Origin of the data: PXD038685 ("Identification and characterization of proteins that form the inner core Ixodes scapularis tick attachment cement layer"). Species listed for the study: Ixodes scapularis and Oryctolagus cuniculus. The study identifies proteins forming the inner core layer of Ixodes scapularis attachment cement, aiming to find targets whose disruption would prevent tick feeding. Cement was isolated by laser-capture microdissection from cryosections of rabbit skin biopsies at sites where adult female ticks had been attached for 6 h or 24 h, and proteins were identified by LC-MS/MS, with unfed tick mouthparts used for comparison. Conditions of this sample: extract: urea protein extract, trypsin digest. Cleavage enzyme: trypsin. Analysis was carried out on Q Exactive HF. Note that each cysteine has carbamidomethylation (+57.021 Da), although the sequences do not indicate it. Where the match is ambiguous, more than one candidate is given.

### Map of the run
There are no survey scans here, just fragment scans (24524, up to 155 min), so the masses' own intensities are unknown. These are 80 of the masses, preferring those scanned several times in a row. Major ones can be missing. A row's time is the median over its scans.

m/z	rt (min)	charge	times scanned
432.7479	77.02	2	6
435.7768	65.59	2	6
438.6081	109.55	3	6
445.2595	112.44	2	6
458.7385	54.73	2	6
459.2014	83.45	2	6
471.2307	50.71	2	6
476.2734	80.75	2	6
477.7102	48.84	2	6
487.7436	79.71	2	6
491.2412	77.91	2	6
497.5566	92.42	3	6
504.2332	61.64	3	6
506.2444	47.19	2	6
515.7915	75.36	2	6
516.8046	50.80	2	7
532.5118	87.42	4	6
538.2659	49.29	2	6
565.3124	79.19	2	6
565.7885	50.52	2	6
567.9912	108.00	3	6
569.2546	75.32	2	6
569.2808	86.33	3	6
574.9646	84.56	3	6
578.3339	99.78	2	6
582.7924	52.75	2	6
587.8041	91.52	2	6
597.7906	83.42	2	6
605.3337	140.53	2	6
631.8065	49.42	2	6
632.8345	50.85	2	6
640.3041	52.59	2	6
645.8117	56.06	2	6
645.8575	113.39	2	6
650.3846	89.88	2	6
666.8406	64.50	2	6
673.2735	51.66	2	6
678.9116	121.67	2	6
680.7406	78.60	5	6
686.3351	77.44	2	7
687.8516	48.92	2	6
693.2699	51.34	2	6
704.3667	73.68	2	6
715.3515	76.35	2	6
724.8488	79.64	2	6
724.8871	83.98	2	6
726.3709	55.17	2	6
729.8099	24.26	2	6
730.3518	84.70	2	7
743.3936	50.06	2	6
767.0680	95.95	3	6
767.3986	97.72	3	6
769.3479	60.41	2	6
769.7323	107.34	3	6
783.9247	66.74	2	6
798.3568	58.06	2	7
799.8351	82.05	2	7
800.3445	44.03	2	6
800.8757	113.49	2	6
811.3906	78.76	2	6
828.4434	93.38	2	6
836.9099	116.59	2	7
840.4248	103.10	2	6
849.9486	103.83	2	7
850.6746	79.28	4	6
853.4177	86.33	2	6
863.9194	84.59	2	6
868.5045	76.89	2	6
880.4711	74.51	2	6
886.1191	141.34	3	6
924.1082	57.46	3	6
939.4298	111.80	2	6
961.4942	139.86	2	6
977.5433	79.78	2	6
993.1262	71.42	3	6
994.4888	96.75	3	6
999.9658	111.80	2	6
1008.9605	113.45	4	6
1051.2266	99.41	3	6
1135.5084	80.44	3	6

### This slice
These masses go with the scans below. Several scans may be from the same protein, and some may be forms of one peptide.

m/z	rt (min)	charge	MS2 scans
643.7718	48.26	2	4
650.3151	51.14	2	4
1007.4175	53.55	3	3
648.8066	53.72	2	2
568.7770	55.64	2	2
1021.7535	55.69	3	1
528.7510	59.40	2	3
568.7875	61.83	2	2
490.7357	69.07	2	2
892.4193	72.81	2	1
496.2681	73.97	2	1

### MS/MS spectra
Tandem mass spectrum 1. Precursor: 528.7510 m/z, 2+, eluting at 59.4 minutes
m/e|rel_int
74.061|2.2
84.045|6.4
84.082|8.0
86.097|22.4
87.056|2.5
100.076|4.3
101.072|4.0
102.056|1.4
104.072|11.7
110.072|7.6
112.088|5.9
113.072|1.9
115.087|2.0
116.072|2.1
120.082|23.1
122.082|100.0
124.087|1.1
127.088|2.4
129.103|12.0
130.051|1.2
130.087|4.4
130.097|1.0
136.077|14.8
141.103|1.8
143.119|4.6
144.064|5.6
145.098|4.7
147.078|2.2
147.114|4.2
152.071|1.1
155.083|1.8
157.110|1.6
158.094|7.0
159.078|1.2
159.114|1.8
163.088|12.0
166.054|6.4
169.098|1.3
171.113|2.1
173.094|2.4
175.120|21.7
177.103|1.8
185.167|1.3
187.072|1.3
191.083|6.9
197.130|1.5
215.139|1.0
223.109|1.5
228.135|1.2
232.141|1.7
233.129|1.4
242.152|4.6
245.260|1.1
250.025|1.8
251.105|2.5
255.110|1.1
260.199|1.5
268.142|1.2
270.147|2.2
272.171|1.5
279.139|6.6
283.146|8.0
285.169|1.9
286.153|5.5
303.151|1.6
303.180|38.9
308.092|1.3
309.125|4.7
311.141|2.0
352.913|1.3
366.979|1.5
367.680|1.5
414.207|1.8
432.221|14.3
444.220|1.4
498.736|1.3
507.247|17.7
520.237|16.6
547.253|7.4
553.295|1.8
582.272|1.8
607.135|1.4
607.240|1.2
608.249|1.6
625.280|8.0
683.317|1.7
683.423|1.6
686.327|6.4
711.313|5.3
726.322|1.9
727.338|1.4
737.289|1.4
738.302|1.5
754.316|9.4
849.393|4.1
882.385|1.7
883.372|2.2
Peaks accounted for: 175.120 y1 +R | 303.180 y2 +Q | 432.221 y3 +E | 547.253 y4 +D | 191.083 b1 +[+43.0058]-F | 625.280 b4 +YRD | 754.316 b5 +E | 882.385 b6 +Q | 157.110 y1-H2O | 158.094 y1-NH3 | 285.169 y2-H2O | 286.153 y2-NH3 | 414.207 y3-H2O | 686.327 y5-NH3 | 849.393 y6-NH3 | 608.249 b4-NH3 | 737.289 b5-NH3 | 163.088 a1 | 726.322 a5 | 520.237 parent-NH3++ | 84.045 immonium E-H2O | 101.072 immonium Q | 102.056 immonium E | 112.088 immonium R-NH3 | 120.082 immonium F | 136.077 immonium Y
Interpretation: [+43.0058]-FYRDEQR
Reliability: 0.85
Source protein: Secreted cysteine rich protein, putative (IscW_ISCW012260, B7QA08)

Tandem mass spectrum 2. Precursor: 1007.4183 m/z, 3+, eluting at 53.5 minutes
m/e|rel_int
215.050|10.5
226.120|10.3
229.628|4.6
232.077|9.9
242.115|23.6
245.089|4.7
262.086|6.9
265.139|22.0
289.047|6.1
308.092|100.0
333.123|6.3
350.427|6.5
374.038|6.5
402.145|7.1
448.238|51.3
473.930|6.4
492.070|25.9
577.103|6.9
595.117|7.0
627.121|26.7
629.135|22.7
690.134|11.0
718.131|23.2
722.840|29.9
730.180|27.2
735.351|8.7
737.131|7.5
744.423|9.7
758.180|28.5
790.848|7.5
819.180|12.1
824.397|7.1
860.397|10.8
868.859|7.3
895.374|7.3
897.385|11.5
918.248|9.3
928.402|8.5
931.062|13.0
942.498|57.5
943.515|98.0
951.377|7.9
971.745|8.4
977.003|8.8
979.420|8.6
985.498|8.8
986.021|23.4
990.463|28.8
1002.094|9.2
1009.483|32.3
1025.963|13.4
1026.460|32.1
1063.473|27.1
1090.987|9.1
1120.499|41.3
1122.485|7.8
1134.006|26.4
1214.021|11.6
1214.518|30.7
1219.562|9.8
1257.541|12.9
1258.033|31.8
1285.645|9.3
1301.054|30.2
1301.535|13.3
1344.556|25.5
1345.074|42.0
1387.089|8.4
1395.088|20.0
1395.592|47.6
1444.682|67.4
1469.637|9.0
Peaks accounted for: 448.238 y3 +CIR | 735.351 y6 +TAD | 895.374 y7 +C | 1063.473 y9 +PA | 1120.499 y10 +G | 1219.562 y11 +V | 1444.682 y13 +PQ | 722.840 y13++ | 990.463 y17++ | 1025.963 y18++ +A | 1134.006 y20++ +SE | 1214.021 y21++ +C | 1257.541 y22++ +S | 1301.054 y23++ +S | 1344.556 y24++ +S | 1395.088 y25++ +T | 232.077 b2 +AC | 333.123 b3 +T | 402.145 b4-H2O | 226.120 internal-GPA | 1026.460 y18++ 13C | 1214.518 y21++ 13C | 1258.033 y22++ 13C | 1395.592 y25++ 13C
Interpretation: ACTSSSCSEATCHHPQVGPACTADCIR
Reliability: 0.99
Source protein: Secreted cysteine rich protein, putative (IscW_ISCW012260, B7QA08)

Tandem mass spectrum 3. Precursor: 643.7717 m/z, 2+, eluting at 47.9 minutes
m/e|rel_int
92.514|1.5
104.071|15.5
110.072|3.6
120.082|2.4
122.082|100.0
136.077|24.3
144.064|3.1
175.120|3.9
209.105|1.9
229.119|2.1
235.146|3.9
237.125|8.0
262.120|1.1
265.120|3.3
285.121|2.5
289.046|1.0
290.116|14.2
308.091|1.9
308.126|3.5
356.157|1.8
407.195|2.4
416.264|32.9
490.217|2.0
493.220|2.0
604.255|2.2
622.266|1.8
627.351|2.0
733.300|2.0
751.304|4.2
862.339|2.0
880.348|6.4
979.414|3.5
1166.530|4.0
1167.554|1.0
Peaks accounted for: 285.121 y2 +HE | 356.157 y3 +A | 493.220 y4 +H | 622.266 y5 +E | 751.304 y6 +E | 880.348 y7 +E | 979.414 y8 +V | 490.217 y8++ | 308.126 b2 +[+43.0058]-TY | 407.195 b3 +V | 604.255 y5-H2O | 733.300 y6-H2O | 862.339 y7-H2O | 290.116 b2-H2O | 110.072 immonium H | 136.077 immonium Y
Interpretation: [+43.0058]-TYVEEEHAHE
Reliability: 0.90
Source protein: Secreted cysteine rich protein, putative (IscW_ISCW012260, B7QA08)

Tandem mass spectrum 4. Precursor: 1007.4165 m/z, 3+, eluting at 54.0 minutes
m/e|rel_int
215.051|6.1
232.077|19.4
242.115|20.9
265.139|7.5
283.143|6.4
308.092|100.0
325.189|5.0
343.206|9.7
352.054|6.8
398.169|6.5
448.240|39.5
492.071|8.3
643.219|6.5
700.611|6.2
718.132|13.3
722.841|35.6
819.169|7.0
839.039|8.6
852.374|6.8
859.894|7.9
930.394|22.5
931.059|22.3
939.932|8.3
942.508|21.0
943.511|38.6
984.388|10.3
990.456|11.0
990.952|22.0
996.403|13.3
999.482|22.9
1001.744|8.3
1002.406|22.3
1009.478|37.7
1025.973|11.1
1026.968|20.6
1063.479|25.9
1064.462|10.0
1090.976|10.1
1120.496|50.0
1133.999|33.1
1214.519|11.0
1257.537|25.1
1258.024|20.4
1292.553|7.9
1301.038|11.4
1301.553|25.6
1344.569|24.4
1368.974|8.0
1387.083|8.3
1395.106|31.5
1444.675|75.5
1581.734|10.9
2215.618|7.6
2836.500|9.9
Same precursor as scan 2 and at about the same time. The peaks in common include scan 2's y13++, y17++, y18++, y20++, y22++, y23++, y24++ and y25++.
Peaks accounted for: 448.240 y3 +CIR | 1063.479 y9 | 1120.496 y10 +G | 1444.675 y13 +PQV | 722.841 y13++ | 1581.734 y14 +H | 859.894 y15++ +H | 939.932 y16++ +C | 990.456 y17++ +T | 1025.973 y18++ +A | 1133.999 y20++ +SE | 1257.537 y22++ +SC | 1301.038 y23++ +S | 1344.569 y24++ +S | 1395.106 y25++ +T | 930.394 y25+++ | 232.077 b2 +AC | 1292.553 y23-NH3++ | 1001.744 parent-NH3+++ | 325.189 internal-PQV | 990.952 y17++ 13C
Interpretation: ACTSSSCSEATCHHPQVGPACTADCIR
Reliability: 0.90
Source protein: Secreted cysteine rich protein, putative (IscW_ISCW012260, B7QA08)

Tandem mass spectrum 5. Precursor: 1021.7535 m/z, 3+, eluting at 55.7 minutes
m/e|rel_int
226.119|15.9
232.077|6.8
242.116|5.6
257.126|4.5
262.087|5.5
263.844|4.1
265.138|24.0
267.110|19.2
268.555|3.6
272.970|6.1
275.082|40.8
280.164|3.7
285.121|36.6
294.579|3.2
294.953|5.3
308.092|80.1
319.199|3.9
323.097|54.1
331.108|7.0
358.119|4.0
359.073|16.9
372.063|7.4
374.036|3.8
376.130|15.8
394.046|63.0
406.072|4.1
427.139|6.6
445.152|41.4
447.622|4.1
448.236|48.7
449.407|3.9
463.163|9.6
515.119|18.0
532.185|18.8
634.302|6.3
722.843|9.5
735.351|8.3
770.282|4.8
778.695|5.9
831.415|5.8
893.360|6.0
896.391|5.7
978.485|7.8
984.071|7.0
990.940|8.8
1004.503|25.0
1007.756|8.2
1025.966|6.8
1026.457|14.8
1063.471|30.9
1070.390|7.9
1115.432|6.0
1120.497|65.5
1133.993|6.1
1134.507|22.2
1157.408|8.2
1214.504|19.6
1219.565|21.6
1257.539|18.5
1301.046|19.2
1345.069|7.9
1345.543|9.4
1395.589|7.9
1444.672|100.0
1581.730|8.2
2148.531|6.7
Against scan 2, this peptide measures about 43.01 Da heavier. Shared peaks include that scan's y10, y11, y13, y13++, y18++, y20++, y22++ and y23++. Shifted by that mass: that scan's b2 to 275.082, b3 to 376.130.
Peaks accounted for: 448.236 y3 +CIR | 634.302 y5 +AD | 735.351 y6 +T | 1063.471 y9 +PAC | 1120.497 y10 +G | 1219.565 y11 +V | 1444.672 y13 +PQ | 722.843 y13++ | 1581.730 y14 +H | 1025.966 y18++ | 1133.993 y20++ +SE | 1257.539 y22++ +SC | 1301.046 y23++ +S | 275.082 b2 +[+43.0058]-AC | 376.130 b3 +T | 463.163 b4 +S | 358.119 b3-H2O | 445.152 b4-H2O | 532.185 b5-H2O | 226.119 internal-PQ | 232.077 internal-AC | 262.087 internal-CT
Interpretation: [+43.0058]-ACTSSSCSEATCHHPQVGPACTADCIR
Reliability: 0.90
Source protein: Secreted cysteine rich protein, putative (IscW_ISCW012260, B7QA08)

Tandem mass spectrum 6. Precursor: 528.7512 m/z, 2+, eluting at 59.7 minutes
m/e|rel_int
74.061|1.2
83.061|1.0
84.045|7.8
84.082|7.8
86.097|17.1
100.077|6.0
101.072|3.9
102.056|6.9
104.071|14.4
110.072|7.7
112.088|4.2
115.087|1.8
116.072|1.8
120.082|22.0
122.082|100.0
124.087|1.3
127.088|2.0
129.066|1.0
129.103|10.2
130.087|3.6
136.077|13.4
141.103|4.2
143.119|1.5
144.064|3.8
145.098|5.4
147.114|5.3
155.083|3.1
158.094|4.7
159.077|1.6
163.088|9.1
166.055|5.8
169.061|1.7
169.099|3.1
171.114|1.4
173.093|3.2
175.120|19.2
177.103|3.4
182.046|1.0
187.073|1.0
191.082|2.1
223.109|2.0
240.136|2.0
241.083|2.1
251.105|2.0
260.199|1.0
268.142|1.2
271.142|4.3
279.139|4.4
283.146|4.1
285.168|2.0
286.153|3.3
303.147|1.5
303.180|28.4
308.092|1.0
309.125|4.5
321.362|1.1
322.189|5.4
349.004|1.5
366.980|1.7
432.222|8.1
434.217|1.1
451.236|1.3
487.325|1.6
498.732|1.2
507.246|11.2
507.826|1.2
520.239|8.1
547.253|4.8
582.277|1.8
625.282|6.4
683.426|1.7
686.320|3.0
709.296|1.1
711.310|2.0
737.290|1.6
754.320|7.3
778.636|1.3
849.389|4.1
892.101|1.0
The same precursor as scan 1 and at about the same time. Shared peaks include that scan's b1, b4, b5, y1, y2, y3 and y4.
Peaks accounted for: 175.120 y1 +R | 303.180 y2 +Q | 432.222 y3 +E | 547.253 y4 +D | 191.082 b1 +[+43.0058]-F | 625.282 b4 +YRD | 754.320 b5 +E | 158.094 y1-NH3 | 285.168 y2-H2O | 286.153 y2-NH3 | 686.320 y5-NH3 | 849.389 y6-NH3 | 737.290 b5-NH3 | 163.088 a1 | 520.239 parent-NH3++ | 84.045 immonium E-H2O | 101.072 immonium Q | 102.056 immonium E | 112.088 immonium R-NH3 | 120.082 immonium F | 136.077 immonium Y
Interpretation: [+43.0058]-FYRDEQR
Reliability: 0.90
Source protein: Secreted cysteine rich protein, putative (IscW_ISCW012260, B7QA08)

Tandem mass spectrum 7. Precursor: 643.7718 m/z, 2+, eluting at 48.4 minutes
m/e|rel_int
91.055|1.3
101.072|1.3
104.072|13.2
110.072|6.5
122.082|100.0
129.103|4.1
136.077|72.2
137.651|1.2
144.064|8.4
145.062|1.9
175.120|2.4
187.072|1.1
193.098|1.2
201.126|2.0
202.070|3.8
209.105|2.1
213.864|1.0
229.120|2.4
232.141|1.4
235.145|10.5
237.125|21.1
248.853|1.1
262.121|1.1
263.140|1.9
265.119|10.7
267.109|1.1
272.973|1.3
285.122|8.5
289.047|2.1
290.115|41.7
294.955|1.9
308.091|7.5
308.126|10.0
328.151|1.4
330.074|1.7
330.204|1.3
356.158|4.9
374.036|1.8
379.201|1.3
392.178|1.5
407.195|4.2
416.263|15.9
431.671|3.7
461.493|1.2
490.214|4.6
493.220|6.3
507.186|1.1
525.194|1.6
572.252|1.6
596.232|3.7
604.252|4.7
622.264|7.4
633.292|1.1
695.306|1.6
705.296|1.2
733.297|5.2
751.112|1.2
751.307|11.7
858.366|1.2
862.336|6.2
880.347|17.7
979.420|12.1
The same precursor as scan 3. Shared peaks include scan 3's y2, y3, y4, y5, y6, y7, y8 and y8++.
Peaks accounted for: 285.122 y2 +HE | 356.158 y3 +A | 493.220 y4 +H | 622.264 y5 +E | 751.307 y6 +E | 880.347 y7 +E | 979.420 y8 +V | 490.214 y8++ | 145.062 b1 +[+43.0058]-T | 308.126 b2 +Y | 407.195 b3 +V | 267.109 y2-H2O | 604.252 y5-H2O | 733.297 y6-H2O | 862.336 y7-H2O | 431.671 y7-H2O++ | 290.115 b2-H2O | 379.201 a3 | 201.126 internal-VE-CO | 209.105 internal-HA | 229.120 internal-VE | 235.145 internal-YV-CO | 263.140 internal-YV | 110.072 immonium H | 136.077 immonium Y
Interpretation: [+43.0058]-TYVEEEHAHE
Reliability: 0.90
Source protein: Secreted cysteine rich protein, putative (IscW_ISCW012260, B7QA08)

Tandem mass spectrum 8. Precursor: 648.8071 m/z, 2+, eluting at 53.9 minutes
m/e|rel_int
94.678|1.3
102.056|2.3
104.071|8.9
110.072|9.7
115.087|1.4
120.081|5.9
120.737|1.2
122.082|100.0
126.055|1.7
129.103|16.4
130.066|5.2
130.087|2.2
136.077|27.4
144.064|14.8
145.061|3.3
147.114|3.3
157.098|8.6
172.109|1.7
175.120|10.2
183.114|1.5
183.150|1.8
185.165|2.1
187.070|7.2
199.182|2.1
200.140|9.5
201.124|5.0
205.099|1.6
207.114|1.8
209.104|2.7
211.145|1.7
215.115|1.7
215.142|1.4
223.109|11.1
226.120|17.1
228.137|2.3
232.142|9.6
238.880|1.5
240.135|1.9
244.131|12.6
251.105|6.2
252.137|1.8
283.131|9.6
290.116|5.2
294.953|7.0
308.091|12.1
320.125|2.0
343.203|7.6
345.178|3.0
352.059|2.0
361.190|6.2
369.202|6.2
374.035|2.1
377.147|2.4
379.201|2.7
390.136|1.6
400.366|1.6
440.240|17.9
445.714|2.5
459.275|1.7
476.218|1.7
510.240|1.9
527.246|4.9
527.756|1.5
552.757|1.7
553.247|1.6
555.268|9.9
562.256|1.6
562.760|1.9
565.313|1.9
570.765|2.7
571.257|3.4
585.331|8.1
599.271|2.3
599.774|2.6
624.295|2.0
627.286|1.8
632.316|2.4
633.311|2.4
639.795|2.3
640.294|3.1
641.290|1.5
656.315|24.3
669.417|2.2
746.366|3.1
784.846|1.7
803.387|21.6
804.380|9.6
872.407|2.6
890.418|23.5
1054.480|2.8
Peaks accounted for: 175.120 y1 +R | 232.142 y2 +G | 369.202 y3 +H | 440.240 y4 +A | 555.268 y5 +D | 656.315 y6 +T | 803.387 y7 +F | 890.418 y8 +S | 445.714 y8++ | 527.246 y9++ +Y | 570.765 y10++ +S | 599.271 y11++ +G | 157.098 b2 +VG | 244.131 b3 +S | 215.115 y2-NH3 | 872.407 y8-H2O | 226.120 b3-H2O | 476.218 b5-H2O | 129.103 a2 | 639.795 parent-H2O++ | 640.294 parent-NH3++ | 145.061 internal-GS | 209.104 internal-AH | 223.109 internal-SY-CO | 251.105 internal-SY | 110.072 immonium H | 120.081 immonium F | 136.077 immonium Y | 599.774 y11++ 13C
Interpretation: VGSYSFTDAHGR
Reliability: 0.99
Source protein: Cuticle protein (IscW_ISCW016308, B7P5Q3)

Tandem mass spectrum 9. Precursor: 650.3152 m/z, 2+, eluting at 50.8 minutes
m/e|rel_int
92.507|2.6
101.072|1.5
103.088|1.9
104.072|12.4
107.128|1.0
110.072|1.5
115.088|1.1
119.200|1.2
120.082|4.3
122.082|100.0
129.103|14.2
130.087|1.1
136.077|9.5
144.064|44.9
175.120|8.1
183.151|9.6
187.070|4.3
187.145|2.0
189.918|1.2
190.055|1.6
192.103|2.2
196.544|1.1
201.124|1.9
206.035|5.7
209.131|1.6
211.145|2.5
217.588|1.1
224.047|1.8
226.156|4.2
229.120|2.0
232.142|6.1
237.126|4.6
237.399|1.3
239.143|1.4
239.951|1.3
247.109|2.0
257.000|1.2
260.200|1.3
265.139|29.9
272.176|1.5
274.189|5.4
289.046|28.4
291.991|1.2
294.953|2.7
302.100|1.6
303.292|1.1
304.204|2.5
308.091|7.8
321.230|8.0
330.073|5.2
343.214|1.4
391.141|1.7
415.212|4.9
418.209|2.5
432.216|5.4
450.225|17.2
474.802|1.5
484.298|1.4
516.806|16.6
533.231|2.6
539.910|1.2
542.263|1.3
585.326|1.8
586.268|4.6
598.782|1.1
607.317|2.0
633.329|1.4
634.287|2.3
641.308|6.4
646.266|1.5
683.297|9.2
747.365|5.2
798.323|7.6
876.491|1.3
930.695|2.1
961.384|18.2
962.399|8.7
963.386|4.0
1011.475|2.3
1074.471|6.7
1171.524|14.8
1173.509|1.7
Peaks accounted for: 175.120 y1 +R | 683.297 y5 | 798.323 y6 +D | 961.384 y7 +Y | 1074.471 y8 +I | 1171.524 y9 +P | 586.268 y9++ | 226.156 b2 +KP | 1011.475 b8 | 209.131 b2-NH3 | 321.230 b3-H2O | 484.298 b4-H2O | 641.308 parent-H2O++ | 136.077 immonium Y
Interpretation: KPIYDACYNR
Reliability: 0.99
Source protein: Secreted protein, putative (8051706, B7P1X2)

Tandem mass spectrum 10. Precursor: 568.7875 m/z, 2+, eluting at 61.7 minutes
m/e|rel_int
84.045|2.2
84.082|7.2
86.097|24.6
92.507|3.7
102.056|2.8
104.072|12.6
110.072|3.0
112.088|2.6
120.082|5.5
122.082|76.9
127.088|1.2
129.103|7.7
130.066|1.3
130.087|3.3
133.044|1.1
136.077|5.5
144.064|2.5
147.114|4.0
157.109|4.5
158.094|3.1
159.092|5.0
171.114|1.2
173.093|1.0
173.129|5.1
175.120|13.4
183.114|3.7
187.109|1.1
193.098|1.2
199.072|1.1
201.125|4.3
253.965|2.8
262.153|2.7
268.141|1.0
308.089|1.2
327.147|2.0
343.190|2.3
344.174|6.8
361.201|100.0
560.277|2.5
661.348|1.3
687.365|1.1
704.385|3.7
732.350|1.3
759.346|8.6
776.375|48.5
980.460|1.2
Peaks accounted for: 175.120 y1 +R | 361.201 y2 +W | 980.460 y7 | 661.348 b5 | 776.375 b6 +D | 157.109 y1-H2O | 158.094 y1-NH3 | 343.190 y2-H2O | 344.174 y2-NH3 | 268.141 b2-NH3 | 759.346 b6-NH3 | 560.277 parent-NH3++ | 84.045 immonium Q-NH3 | 112.088 immonium R-NH3 | 120.082 immonium F | 159.092 immonium W
Interpretation: RQQFTDWR
Reliability: 0.98
Source protein: Secreted protein, putative (8051706, B7P1X2)

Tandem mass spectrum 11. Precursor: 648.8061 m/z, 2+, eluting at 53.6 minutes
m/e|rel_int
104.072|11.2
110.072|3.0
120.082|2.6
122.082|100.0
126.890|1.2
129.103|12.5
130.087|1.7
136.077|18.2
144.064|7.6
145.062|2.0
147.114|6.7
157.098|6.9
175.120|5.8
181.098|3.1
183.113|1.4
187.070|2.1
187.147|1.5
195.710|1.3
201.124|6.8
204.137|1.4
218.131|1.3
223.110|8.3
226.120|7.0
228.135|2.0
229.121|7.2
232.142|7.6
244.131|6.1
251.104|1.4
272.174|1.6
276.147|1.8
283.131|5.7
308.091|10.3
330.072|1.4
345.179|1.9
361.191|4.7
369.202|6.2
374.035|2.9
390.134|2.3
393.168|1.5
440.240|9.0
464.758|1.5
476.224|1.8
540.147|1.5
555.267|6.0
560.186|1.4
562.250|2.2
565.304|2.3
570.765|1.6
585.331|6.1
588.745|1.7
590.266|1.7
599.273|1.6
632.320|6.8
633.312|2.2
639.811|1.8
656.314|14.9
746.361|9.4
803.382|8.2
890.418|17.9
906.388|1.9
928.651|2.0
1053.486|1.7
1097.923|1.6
The same precursor as scan 8 and at about the same time. Shared peaks include that scan's y3, y4, y5, y6, y7, y8, y10++ and y11++.
Peaks accounted for: 175.120 y1 +R | 232.142 y2 +G | 369.202 y3 +H | 440.240 y4 +A | 555.267 y5 +D | 656.314 y6 +T | 803.382 y7 +F | 890.418 y8 +S | 1053.486 y9 +Y | 570.765 y10++ +S | 599.273 y11++ +G | 157.098 b2 +VG | 244.131 b3 +S | 562.250 y10-NH3++ | 590.266 y11-H2O++ | 226.120 b3-H2O | 129.103 a2 | 110.072 immonium H | 120.082 immonium F | 136.077 immonium Y
Interpretation: VGSYSFTDAHGR
Reliability: 0.99
Source protein: Cuticle protein (IscW_ISCW016308, B7P5Q3)

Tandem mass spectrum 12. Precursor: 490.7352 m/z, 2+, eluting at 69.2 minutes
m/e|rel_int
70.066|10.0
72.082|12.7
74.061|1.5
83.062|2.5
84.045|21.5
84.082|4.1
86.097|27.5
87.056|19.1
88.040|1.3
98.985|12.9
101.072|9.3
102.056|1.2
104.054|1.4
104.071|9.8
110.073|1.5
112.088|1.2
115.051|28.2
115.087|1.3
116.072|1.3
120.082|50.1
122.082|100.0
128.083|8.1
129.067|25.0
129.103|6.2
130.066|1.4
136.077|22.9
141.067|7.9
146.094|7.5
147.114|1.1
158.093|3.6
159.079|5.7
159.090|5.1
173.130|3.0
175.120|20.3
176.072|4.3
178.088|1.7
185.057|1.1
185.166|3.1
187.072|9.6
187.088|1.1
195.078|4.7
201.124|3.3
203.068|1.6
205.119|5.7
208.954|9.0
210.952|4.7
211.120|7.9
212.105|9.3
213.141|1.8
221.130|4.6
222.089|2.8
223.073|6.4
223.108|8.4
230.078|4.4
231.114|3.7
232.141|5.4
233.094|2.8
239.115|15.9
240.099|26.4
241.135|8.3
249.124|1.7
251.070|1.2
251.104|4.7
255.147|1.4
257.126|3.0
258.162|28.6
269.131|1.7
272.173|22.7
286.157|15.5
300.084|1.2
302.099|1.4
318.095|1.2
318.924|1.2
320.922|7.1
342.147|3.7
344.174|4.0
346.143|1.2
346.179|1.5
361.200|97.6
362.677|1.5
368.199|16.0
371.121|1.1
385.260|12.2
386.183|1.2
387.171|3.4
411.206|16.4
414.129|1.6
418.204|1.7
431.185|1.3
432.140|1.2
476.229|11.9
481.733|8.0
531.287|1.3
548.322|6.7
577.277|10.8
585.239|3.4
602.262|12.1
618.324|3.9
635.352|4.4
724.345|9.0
Peaks accounted for: 175.120 y1 +R | 361.200 y2 +W | 476.229 y3 +D | 577.277 y4 +T | 724.345 y5 +F | 362.677 y5++ | 257.126 b2 +QQ | 158.093 y1-NH3 | 344.174 y2-NH3 | 239.115 b2-H2O | 240.099 b2-NH3 | 386.183 b3-H2O | 387.171 b3-NH3 | 602.262 b5-H2O | 101.072 a1 | 481.733 parent-H2O++ | 74.061 immonium T | 84.045 immonium Q-NH3 | 88.040 immonium D | 112.088 immonium R-NH3 | 120.082 immonium F | 159.090 immonium W
Interpretation: QQFTDWR
Reliability: 0.99
Source protein: Secreted protein, putative (8051706, B7P1X2)

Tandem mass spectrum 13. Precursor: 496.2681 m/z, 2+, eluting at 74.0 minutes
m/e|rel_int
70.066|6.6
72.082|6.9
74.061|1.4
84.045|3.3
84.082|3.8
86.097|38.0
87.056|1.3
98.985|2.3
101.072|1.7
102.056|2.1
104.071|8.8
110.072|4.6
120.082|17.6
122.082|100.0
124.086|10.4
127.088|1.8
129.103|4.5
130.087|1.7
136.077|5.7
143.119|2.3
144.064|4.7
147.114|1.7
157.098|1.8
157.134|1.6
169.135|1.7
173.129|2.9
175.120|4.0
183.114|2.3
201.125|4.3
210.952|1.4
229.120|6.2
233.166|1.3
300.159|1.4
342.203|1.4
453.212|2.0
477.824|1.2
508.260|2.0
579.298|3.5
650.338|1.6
Peaks accounted for: 175.120 y1 +R | 508.260 y4 +MTT | 579.298 y5 +A | 650.338 y6 +A | 229.120 b2 +ID | 342.203 b3 +L | 201.125 a2 | 300.159 internal-DLA | 74.061 immonium T | 86.097 immonium L/I
Interpretation: IDLAAMTTR
Reliability: 0.99
Source protein: Secreted protein, putative (8051706, B7P1X2)

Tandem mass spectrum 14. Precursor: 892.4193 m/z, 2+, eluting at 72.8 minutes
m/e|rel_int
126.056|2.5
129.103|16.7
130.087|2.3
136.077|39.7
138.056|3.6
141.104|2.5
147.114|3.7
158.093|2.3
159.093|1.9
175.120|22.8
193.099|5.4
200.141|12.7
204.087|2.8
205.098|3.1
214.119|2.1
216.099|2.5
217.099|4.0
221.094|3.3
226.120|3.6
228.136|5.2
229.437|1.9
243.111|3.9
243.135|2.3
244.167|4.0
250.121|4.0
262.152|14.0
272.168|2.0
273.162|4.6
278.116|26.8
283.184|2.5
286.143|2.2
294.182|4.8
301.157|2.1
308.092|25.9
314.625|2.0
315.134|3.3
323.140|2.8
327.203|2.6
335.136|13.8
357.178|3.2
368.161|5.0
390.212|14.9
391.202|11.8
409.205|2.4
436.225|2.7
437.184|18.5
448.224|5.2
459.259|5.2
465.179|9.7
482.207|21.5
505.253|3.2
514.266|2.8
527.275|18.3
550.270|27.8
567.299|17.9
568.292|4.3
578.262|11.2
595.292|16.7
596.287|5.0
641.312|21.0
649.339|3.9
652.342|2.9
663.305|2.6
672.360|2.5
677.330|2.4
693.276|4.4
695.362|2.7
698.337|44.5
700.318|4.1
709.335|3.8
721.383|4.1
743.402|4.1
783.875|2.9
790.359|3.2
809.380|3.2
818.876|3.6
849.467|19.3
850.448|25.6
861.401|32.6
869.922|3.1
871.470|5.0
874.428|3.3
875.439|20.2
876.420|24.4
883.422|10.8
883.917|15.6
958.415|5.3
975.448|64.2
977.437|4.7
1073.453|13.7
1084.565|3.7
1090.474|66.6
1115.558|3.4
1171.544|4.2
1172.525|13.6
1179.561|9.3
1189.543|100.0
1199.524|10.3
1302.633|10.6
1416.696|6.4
Peaks accounted for: 175.120 y1 +R | 262.152 y2 +S | 390.212 y3 +Q | 527.275 y4 +H | 641.312 y5 +N | 698.337 y6 +G | 861.401 y7 +Y | 975.448 y8 +N | 1090.474 y9 +D | 1189.543 y10 +V | 1302.633 y11 +I | 818.876 y14++ +GYN | 205.098 b2 +FG | 368.161 b3 +Y | 482.207 b4 +N | 595.292 b5 +I | 809.380 b7 +VD | 158.093 y1-NH3 | 958.415 y8-NH3 | 1073.453 y9-NH3 | 1171.544 y10-H2O | 1172.525 y10-NH3 | 700.318 y12-NH3++ | 465.179 b4-NH3 | 578.262 b5-NH3 | 677.330 b6-NH3 | 567.299 a5 | 883.422 parent-H2O++ | 193.099 internal-GY-CO | 200.141 internal-NI-CO | 216.099 internal-QS | 221.094 internal-GY | 228.136 internal-NI | 250.121 internal-YN-CO | 278.116 internal-YN | 327.203 internal-NIV | 335.136 internal-GYN | 391.202 internal-YNI | 448.224 internal-GYNI | 136.077 immonium Y | 883.917 parent-H2O++ 13C
Interpretation: FGYNIVDNYGNHQSR
Reliability: 0.99
Source protein: Cuticle protein (IscW_ISCW016308, B7P5Q3)

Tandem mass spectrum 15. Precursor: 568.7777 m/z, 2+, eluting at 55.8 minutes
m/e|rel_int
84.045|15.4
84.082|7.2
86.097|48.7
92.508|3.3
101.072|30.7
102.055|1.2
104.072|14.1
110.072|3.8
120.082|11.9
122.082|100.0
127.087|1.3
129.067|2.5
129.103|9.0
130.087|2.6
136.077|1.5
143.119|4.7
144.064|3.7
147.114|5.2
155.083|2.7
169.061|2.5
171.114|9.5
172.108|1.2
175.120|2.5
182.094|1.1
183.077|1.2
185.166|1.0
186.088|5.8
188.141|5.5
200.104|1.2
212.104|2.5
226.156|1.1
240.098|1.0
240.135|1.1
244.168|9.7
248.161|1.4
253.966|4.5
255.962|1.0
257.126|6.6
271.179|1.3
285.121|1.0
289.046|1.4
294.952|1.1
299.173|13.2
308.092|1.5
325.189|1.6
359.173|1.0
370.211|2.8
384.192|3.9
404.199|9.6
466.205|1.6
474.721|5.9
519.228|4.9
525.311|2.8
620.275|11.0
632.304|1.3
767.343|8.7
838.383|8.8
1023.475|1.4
Peaks accounted for: 147.114 y1 +K | 244.168 y2 +P | 404.199 y3 +C | 519.228 y4 +D | 620.275 y5 +T | 767.343 y6 +F | 838.383 y7 +A | 171.114 b2 +LG | 299.173 b3 +Q | 370.211 b4 +A | 129.103 y1-H2O | 130.087 y1-NH3 | 226.156 y2-H2O | 474.721 y8-H2O++ | 143.119 a2 | 271.179 a3 | 257.126 internal-GQA | 84.045 immonium Q-NH3 | 84.082 immonium K-NH3 | 86.097 immonium L/I | 101.072 immonium Q | 120.082 immonium F
Interpretation: LGQAFTDCPK
Reliability: 0.99
Source protein: Secreted protein, putative (8051706, B7P1X2)

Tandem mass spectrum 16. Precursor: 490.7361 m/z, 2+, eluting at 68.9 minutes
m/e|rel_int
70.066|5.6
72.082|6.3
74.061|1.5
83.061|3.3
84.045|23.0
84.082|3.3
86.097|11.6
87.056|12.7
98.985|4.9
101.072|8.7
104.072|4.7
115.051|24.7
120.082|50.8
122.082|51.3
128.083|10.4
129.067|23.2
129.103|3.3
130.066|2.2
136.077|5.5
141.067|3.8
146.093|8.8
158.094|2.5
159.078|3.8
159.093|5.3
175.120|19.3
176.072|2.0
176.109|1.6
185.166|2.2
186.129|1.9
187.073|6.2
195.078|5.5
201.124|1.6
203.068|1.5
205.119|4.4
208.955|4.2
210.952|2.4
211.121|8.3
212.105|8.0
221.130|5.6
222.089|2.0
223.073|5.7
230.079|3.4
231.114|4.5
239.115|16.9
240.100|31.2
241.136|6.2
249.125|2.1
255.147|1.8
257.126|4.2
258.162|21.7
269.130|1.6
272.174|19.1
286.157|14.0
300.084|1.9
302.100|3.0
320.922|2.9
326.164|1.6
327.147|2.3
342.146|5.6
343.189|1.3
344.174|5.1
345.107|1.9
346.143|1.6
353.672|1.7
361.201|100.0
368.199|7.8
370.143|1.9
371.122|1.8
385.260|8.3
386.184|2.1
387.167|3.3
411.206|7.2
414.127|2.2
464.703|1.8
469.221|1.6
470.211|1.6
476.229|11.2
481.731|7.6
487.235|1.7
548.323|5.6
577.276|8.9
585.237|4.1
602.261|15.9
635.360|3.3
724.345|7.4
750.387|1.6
The same precursor as scan 12 and at about the same time. The peaks in common include scan 12's b2, y1, y2, y3, y4 and y5.
Peaks accounted for: 175.120 y1 +R | 361.201 y2 +W | 476.229 y3 +D | 577.276 y4 +T | 724.345 y5 +F | 257.126 b2 +QQ | 158.094 y1-NH3 | 343.189 y2-H2O | 344.174 y2-NH3 | 353.672 y5-H2O++ | 239.115 b2-H2O | 240.100 b2-NH3 | 386.184 b3-H2O | 387.167 b3-NH3 | 487.235 b4-H2O | 602.261 b5-H2O | 101.072 a1 | 481.731 parent-H2O++ | 221.130 internal-FT-CO | 231.114 internal-FT-H2O | 249.125 internal-FT | 74.061 immonium T | 84.045 immonium Q-NH3 | 120.082 immonium F | 159.093 immonium W
Interpretation: QQFTDWR
Reliability: 0.99
Source protein: Secreted protein, putative (8051706, B7P1X2)

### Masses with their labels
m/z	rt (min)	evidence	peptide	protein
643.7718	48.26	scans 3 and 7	[+43.0058]-TYVEEEHAHE	Secreted cysteine rich protein, putative (B7QA08)
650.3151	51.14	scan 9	KPIYDACYNR	Secreted protein, putative (B7P1X2)
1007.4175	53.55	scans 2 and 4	ACTSSSCSEATCHHPQVGPACTADCIR	Secreted cysteine rich protein, putative (B7QA08)
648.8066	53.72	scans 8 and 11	VGSYSFTDAHGR	Cuticle protein (B7P5Q3)
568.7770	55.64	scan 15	LGQAFTDCPK	Secreted protein, putative (B7P1X2)
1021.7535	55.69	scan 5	[+43.0058]-ACTSSSCSEATCHHPQVGPACTADCIR	Secreted cysteine rich protein, putative (B7QA08)
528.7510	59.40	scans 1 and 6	[+43.0058]-FYRDEQR	Secreted cysteine rich protein, putative (B7QA08)
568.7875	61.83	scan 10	RQQFTDWR	Secreted protein, putative (B7P1X2)
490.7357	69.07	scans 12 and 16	QQFTDWR	Secreted protein, putative (B7P1X2)
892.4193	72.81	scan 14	FGYNIVDNYGNHQSR	Cuticle protein (B7P5Q3)
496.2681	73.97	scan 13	IDLAAMTTR	Secreted protein, putative (B7P1X2)

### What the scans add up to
- Scans 1, 2, 3, 4, 5, 6 and 7: 3 peptides of Secreted cysteine rich protein, putative (IscW_ISCW012260, B7QA08). These scans cover residues 69-95, 103-109 and 125-134 of its 134 residues.
- Scans 8, 11 and 14: 2 peptides of Cuticle protein (IscW_ISCW016308, B7P5Q3). These scans cover residues 11-25 and 36-47 of its 179 residues.
- Scans 9, 10, 12, 13, 15 and 16: 5 peptides of Secreted protein, putative (8051706, B7P1X2). These scans cover residues 25-32, 44-53, 81-89 and 97-106 of its 137 residues.